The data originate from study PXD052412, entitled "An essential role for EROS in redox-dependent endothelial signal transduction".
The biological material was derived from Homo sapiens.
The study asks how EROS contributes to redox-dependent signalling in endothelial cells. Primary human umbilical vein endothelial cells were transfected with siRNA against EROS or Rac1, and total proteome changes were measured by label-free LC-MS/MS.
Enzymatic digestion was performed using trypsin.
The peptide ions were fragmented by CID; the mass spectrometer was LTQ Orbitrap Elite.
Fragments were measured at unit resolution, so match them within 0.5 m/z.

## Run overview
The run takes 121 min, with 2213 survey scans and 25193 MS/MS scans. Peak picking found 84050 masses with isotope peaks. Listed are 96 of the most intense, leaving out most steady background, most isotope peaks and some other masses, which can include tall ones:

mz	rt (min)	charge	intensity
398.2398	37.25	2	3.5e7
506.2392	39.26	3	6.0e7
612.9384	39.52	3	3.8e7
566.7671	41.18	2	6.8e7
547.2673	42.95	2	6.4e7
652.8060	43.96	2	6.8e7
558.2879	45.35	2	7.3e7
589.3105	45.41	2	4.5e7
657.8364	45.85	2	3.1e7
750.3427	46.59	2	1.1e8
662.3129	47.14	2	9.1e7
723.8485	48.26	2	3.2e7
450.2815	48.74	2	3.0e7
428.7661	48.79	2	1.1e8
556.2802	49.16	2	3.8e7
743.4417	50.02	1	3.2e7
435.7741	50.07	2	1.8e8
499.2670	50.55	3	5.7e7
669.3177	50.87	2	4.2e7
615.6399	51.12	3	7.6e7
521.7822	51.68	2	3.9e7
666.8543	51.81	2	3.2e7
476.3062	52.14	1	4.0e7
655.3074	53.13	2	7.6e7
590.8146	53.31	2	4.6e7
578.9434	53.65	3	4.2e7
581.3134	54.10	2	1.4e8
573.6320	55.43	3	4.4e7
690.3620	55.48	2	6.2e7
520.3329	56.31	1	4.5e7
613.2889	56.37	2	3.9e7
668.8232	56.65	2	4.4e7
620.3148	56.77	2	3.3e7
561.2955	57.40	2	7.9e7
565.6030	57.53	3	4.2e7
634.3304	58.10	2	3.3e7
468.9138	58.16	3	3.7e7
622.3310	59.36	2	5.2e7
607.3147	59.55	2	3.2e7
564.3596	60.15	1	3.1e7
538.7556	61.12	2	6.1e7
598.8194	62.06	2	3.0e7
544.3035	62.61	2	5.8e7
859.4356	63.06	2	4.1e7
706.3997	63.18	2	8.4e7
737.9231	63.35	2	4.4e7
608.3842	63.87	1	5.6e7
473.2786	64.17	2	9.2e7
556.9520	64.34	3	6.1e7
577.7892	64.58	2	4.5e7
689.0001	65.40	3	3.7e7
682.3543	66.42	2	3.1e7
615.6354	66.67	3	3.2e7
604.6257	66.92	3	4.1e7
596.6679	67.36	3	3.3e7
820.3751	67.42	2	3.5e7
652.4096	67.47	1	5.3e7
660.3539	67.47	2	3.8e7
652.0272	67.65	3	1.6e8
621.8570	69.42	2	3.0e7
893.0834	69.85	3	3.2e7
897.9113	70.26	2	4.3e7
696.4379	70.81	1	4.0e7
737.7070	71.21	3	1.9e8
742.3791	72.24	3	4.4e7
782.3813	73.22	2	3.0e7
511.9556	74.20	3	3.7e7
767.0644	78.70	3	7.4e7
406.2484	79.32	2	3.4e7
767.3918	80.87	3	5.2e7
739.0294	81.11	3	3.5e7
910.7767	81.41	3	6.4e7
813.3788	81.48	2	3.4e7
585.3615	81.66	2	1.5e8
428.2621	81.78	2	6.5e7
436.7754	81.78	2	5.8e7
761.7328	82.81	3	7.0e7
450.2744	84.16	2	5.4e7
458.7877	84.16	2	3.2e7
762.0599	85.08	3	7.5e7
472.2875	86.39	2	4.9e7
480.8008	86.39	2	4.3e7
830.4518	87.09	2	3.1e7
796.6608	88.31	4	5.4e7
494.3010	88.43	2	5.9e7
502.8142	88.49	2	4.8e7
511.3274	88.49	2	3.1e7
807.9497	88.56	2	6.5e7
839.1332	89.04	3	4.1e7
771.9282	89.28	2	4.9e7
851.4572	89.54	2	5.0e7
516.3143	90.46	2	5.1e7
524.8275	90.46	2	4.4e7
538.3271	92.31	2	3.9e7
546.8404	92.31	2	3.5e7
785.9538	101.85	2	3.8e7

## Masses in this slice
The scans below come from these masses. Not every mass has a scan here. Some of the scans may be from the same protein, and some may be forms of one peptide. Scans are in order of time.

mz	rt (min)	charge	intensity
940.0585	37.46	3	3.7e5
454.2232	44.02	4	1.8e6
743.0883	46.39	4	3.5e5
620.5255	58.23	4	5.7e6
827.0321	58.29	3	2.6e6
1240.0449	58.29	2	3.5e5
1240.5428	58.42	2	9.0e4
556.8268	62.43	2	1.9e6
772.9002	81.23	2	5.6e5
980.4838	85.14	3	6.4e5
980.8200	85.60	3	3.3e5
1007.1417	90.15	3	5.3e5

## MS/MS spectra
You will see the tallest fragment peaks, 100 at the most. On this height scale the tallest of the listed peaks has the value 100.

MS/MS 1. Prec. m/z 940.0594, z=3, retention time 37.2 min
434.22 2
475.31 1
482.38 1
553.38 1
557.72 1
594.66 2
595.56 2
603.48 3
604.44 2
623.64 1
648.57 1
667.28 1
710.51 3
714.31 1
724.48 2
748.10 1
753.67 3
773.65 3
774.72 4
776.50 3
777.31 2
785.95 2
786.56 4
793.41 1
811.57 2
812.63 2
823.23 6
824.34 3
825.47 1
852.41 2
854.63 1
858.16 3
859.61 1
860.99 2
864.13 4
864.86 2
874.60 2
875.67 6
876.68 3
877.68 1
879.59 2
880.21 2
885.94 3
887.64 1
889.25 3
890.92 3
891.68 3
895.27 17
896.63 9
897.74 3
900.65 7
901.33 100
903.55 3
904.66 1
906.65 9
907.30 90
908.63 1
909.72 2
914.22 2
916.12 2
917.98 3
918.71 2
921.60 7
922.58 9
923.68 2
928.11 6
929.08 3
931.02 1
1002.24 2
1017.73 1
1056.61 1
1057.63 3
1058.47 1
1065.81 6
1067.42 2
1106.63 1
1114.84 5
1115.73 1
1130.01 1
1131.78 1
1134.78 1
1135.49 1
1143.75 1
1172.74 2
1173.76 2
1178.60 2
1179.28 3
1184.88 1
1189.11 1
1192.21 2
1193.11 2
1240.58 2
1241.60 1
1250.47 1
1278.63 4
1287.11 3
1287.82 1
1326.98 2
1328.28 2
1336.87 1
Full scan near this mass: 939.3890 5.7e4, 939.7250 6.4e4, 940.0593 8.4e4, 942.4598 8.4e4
Labelled peaks: none
ID: not identified

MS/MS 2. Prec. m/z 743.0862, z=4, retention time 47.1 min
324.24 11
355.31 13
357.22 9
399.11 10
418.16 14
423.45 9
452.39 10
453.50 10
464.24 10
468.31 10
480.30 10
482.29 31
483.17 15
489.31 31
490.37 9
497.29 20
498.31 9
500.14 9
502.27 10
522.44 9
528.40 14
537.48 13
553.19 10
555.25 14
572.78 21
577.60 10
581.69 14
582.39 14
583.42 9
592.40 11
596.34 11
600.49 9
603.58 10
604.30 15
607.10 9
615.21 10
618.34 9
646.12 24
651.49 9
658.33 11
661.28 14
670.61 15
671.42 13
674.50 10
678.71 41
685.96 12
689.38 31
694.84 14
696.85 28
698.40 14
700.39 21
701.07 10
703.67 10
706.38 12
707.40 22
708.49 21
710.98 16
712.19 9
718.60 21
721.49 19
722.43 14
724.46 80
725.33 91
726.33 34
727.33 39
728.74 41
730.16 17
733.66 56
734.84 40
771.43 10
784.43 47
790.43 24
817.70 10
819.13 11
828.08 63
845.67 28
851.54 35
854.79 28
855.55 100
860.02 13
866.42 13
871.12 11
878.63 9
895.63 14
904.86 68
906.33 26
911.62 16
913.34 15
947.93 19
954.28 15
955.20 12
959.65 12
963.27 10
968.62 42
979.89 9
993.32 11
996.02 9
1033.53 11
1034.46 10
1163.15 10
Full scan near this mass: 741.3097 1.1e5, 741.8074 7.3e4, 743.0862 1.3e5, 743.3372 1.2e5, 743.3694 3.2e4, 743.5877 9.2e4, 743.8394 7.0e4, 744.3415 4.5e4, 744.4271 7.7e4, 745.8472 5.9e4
Labelled peaks:
418.16	y4
489.31	y5
618.34	y6
733.66	y7
790.43	y8
1163.15	y22++
904.86	b16++
968.62	b17++
689.38	b18+++
828.08	b22+++
851.54	b23+++
490.37	y5 M+1
ID: FPDREENAVHSTEPVVQEN[+0.9840]GDEAGEGR (more likely than not, 80%); or FPDREENAVHSTEPVVQENGDEAGEGR selected as M+1 (less likely, 10%); or other (less likely, 10%)
Protein: Vigilin (HDLBP, Q00341)

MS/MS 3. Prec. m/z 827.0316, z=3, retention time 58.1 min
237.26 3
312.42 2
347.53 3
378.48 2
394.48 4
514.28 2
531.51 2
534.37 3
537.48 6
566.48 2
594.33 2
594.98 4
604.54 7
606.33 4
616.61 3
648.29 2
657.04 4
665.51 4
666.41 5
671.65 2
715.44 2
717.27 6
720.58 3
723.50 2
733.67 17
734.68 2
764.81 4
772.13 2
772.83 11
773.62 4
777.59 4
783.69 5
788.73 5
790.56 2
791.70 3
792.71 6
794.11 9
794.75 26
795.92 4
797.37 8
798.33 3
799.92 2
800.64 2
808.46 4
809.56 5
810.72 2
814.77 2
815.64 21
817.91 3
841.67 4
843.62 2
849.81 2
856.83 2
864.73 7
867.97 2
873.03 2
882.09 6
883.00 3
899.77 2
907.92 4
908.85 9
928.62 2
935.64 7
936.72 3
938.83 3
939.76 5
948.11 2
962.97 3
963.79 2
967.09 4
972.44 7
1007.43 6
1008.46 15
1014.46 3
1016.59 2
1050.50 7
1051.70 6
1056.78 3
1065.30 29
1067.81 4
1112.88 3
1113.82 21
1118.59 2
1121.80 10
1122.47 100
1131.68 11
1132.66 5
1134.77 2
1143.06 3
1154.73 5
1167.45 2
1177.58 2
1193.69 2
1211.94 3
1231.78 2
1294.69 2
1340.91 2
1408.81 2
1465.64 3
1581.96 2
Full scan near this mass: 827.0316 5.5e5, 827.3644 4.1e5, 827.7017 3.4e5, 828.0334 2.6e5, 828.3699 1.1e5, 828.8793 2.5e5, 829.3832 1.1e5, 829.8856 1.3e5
Labelled peaks:
604.54	y6
935.64	y9
733.67	y13++
1065.30	y19++
1122.47	y20++
794.11	y21+++
237.26	b2
537.48	b5
665.51	b6
1014.46	b9
808.46	b14++
882.09	b15++
967.09	b17++
1131.68	b20++
936.72	y9 M+1
ID: VHNDAQSFDYDHDAFLGAEEAK (almost certain, 99%)
Protein: Calumenin (CALU, O43852)

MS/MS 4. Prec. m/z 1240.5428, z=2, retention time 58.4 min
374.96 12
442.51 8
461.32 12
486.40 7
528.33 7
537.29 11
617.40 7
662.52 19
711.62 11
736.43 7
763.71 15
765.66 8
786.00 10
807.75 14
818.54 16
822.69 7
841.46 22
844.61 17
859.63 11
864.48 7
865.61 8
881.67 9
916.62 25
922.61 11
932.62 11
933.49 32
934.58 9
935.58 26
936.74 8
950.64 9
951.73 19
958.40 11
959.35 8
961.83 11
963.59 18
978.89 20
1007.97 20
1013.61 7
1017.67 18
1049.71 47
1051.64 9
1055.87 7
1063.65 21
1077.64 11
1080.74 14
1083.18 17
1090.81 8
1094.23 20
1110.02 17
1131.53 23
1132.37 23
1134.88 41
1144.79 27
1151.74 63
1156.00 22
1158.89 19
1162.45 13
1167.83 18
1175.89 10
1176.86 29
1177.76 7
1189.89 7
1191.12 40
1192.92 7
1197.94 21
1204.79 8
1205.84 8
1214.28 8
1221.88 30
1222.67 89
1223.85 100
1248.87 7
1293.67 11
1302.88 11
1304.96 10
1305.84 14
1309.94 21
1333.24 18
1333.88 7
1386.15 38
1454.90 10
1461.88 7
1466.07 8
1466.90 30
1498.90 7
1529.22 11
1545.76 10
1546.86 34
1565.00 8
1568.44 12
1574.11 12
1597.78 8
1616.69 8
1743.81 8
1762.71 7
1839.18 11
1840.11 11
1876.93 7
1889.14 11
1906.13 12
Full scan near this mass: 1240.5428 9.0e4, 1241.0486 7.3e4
Labelled peaks: none
ID: unknown

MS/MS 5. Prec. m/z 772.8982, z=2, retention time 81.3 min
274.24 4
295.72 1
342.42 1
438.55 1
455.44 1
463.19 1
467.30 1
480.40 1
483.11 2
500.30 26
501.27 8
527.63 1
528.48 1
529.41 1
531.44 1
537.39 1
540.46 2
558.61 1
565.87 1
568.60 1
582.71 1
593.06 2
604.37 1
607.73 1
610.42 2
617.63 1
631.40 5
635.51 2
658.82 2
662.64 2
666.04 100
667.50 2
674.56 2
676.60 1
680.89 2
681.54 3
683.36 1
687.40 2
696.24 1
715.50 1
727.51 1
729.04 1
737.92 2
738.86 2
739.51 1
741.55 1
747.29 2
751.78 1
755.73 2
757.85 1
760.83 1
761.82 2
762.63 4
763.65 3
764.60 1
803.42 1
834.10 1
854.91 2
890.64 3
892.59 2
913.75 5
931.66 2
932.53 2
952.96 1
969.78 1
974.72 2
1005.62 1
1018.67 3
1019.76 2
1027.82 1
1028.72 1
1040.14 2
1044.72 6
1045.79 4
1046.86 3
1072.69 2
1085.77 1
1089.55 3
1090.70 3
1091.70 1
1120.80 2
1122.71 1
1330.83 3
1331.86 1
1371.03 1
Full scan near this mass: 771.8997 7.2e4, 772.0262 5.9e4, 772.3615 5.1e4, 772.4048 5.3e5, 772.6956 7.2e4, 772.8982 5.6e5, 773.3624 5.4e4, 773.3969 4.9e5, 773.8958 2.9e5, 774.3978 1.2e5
Labelled peaks:
274.24	y2
500.30	y4
631.40	y5
762.63	y6
890.64	y7
1018.67	y8
1089.55	y9
913.75	b8
1044.72	b9
501.27	y4 M+1
1019.76	y8 M+1
1045.79	b9 M+1
ID: LDLIAQQMMPEVR selected as M+1 (highly likely, 85%); or other (less likely, 15%)
Protein: V-type proton ATPase subunit E 1 (ATP6V1E1, P36543)

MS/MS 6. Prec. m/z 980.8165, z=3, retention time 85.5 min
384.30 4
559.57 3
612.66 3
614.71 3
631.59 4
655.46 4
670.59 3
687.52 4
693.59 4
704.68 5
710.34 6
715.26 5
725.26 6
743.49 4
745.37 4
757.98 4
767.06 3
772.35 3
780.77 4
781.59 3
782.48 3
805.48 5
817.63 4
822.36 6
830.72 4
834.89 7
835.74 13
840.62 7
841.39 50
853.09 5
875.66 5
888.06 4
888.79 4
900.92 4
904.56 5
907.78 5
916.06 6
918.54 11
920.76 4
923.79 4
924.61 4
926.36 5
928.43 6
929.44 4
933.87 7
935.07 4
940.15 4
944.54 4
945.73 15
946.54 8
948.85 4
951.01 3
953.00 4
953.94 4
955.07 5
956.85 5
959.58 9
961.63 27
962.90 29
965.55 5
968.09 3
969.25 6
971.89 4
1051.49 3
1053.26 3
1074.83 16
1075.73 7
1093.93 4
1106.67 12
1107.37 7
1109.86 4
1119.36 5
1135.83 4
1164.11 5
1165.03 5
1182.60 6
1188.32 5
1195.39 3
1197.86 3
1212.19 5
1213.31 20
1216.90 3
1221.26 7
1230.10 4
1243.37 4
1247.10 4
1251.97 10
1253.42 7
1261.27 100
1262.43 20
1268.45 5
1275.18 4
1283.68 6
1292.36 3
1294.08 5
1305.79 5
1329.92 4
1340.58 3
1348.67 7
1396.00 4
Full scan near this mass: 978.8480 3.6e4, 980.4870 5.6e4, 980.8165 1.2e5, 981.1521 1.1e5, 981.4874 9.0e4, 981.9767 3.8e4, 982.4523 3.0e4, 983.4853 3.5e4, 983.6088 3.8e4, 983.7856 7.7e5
Labelled peaks:
961.63	y9
1074.83	y10
945.73	y18++
1261.27	y25++
841.39	y25+++
1075.73	y10 M+1
ID: TGSSSPPGGPPKPGSQ[+0.9840]LDSMLGSLQSDLNK (more likely than not, 65%); or other (less likely, 35%)
Protein: Paxillin (PXN, P49023), if the peptide is right

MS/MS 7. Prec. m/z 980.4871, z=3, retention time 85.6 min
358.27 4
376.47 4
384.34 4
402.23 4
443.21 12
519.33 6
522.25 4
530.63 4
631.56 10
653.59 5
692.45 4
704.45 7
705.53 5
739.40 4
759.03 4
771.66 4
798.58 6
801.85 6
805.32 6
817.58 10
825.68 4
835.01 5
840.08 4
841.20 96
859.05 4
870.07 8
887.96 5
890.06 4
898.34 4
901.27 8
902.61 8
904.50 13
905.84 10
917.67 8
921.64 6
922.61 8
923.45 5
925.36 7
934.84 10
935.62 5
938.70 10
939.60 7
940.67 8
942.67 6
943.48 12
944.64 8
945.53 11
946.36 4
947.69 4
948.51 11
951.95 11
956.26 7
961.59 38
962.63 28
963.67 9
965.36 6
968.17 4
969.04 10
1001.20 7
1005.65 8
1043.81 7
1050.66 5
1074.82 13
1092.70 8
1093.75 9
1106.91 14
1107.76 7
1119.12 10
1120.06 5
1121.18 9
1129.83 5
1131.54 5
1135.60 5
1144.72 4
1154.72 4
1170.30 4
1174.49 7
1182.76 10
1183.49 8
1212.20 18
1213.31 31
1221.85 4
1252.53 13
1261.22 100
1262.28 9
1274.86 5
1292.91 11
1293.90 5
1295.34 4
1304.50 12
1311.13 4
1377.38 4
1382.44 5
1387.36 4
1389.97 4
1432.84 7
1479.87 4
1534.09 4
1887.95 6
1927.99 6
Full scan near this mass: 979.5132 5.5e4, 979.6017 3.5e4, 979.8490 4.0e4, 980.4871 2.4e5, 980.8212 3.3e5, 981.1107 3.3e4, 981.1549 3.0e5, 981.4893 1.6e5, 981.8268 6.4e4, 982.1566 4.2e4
Labelled peaks:
817.58	y7
904.50	y8
961.59	y9
1074.82	y10
1292.91	y12
945.53	y18++
1106.91	y21++
1212.20	y24++
841.20	y25+++
1304.50	y26++
922.61	b11
1050.66	b12
1182.76	b25++
943.48	y9-H2O
402.23	b5-H2O
923.45	b11 M+1
944.64	y9-H2O M+1
962.63	y9 M+1
1293.90	y12 M+1
ID: TGSSSPPGGPPKPGSQLDSMLGSLQSDLNK (highly likely, 90%)
Protein: Paxillin (PXN, P49023)

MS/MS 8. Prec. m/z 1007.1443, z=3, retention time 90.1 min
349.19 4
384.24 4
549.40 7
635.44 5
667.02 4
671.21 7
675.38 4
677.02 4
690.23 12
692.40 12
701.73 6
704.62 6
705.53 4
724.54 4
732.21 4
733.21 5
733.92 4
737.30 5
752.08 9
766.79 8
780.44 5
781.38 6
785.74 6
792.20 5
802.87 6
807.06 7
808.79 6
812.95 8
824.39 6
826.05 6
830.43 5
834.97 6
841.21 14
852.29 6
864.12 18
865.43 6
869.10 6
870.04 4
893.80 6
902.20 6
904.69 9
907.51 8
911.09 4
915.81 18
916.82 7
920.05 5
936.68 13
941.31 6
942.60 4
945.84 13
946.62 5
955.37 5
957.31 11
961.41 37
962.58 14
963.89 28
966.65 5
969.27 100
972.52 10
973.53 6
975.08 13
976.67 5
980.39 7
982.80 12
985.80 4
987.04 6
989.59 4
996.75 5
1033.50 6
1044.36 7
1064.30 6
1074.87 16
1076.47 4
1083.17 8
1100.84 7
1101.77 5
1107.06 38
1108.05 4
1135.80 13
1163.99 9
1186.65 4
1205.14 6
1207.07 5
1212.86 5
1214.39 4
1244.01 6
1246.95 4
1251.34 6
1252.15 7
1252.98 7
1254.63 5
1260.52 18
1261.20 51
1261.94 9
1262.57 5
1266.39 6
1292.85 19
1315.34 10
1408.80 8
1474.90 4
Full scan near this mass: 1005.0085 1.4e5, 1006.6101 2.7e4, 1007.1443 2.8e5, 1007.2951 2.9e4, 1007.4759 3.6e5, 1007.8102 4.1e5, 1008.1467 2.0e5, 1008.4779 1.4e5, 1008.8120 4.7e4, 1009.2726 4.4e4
Labelled peaks: none
ID: not identified

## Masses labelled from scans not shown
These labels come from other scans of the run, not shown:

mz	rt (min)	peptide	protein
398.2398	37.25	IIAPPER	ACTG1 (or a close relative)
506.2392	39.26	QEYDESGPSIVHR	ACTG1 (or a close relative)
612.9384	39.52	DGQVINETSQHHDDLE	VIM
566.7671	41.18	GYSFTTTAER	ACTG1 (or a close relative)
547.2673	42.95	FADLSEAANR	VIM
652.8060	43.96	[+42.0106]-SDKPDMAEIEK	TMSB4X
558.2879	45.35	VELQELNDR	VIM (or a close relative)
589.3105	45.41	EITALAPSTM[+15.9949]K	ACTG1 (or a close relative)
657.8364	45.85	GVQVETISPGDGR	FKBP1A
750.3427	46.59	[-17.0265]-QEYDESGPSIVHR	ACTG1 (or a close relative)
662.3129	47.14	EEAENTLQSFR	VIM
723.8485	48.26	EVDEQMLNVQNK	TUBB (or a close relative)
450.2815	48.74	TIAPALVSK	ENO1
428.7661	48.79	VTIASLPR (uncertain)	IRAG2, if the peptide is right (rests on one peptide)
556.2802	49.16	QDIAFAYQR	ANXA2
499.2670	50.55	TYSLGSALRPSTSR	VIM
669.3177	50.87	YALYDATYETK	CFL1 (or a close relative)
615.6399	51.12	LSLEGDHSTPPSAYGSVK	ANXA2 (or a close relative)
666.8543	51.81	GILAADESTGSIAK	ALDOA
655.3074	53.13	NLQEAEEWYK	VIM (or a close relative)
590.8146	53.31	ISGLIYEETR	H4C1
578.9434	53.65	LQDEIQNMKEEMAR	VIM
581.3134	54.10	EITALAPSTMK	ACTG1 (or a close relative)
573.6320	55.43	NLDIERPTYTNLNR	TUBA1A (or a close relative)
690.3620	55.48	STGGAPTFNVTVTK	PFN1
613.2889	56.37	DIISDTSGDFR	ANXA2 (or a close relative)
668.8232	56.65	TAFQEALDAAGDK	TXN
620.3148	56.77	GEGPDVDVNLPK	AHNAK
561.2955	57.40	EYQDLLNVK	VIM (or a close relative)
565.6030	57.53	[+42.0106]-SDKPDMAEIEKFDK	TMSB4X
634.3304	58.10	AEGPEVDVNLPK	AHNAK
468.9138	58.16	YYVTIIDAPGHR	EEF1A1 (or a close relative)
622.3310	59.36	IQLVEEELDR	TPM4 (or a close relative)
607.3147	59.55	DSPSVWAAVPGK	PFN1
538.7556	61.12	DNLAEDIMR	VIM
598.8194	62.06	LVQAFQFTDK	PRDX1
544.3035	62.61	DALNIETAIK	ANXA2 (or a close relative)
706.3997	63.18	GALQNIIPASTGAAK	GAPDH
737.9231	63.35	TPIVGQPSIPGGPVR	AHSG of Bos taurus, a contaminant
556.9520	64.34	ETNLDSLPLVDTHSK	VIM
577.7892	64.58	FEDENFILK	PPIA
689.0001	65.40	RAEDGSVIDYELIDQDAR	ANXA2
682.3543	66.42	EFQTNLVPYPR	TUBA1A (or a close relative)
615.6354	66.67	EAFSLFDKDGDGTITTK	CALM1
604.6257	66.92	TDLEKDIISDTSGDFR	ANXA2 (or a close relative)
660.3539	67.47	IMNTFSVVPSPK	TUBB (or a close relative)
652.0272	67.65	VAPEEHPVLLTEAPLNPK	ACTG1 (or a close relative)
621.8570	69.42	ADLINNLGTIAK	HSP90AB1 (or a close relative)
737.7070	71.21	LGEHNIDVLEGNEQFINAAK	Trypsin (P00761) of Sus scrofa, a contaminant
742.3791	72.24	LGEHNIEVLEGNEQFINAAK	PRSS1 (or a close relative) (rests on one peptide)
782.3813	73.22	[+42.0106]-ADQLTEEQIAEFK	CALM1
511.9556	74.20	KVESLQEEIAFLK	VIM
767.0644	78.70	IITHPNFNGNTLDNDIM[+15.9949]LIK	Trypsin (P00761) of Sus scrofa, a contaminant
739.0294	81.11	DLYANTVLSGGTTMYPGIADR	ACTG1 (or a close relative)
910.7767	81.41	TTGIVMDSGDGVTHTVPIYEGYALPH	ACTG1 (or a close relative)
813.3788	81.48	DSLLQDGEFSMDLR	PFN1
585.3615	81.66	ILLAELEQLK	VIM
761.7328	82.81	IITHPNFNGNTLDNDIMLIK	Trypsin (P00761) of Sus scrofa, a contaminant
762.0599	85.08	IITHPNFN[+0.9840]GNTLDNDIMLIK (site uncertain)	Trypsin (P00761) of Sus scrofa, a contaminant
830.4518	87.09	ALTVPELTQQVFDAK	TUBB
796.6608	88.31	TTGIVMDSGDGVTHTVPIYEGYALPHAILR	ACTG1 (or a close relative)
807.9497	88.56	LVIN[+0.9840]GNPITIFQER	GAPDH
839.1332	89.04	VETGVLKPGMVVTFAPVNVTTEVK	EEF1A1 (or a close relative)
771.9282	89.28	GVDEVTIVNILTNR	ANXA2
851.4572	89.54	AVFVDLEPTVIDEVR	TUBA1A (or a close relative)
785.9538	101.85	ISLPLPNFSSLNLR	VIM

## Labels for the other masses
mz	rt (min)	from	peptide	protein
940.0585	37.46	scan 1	unlabelled	-
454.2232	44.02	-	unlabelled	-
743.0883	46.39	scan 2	FPDREENAVHSTEPVVQEN[+0.9840]GDEAGEGR (modification uncertain)	HDLBP
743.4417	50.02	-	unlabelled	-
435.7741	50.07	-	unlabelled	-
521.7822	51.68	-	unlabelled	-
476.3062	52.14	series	probably an ethoxylated polymer, in a series 44.026 Da apart in neutral mass	-
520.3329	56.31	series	probably an ethoxylated polymer, in a series 44.026 Da apart in neutral mass	-
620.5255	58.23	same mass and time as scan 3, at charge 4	VHNDAQSFDYDHDAFLGAEEAK	CALU
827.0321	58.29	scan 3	VHNDAQSFDYDHDAFLGAEEAK	CALU
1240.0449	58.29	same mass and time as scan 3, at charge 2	VHNDAQSFDYDHDAFLGAEEAK	CALU
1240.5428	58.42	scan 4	unlabelled	-
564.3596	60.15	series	probably an ethoxylated polymer, in a series 44.026 Da apart in neutral mass	-
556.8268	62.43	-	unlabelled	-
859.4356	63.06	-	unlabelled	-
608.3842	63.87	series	probably an ethoxylated polymer, in a series 44.026 Da apart in neutral mass	-
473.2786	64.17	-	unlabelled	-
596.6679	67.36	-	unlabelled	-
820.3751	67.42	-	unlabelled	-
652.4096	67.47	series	probably an ethoxylated polymer, in a series 44.026 Da apart in neutral mass	-
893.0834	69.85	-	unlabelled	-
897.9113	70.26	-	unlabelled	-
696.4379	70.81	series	probably an ethoxylated polymer, in a series 44.026 Da apart in neutral mass	-
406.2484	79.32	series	probably an ethoxylated polymer, in a series 44.026 Da apart in neutral mass	-
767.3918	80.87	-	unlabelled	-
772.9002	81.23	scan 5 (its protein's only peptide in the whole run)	LDLIAQQMMPEVR selected as M+1	ATP6V1E1 (rests on one peptide)
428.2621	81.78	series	probably an ethoxylated polymer, in a series 44.026 Da apart in neutral mass	-
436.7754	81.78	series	probably an ethoxylated polymer, in a series 44.026 Da apart in neutral mass	-
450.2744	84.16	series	probably an ethoxylated polymer, in a series 44.026 Da apart in neutral mass	-
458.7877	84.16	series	probably an ethoxylated polymer, in a series 44.026 Da apart in neutral mass	-
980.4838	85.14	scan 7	TGSSSPPGGPPKPGSQLDSMLGSLQSDLNK	PXN
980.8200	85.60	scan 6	TGSSSPPGGPPKPGSQ[+0.9840]LDSMLGSLQSDLNK (uncertain)	PXN, if the peptide is right
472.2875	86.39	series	probably an ethoxylated polymer, in a series 44.026 Da apart in neutral mass	-
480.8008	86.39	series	probably an ethoxylated polymer, in a series 44.026 Da apart in neutral mass	-
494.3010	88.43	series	probably an ethoxylated polymer, in a series 44.026 Da apart in neutral mass	-
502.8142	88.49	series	probably an ethoxylated polymer, in a series 44.026 Da apart in neutral mass	-
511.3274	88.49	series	probably an ethoxylated polymer, in a series 44.026 Da apart in neutral mass	-
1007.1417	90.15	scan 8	unlabelled	-
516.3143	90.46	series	probably an ethoxylated polymer, in a series 44.026 Da apart in neutral mass	-
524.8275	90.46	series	probably an ethoxylated polymer, in a series 44.026 Da apart in neutral mass	-
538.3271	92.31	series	probably an ethoxylated polymer, in a series 44.026 Da apart in neutral mass	-
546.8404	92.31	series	probably an ethoxylated polymer, in a series 44.026 Da apart in neutral mass	-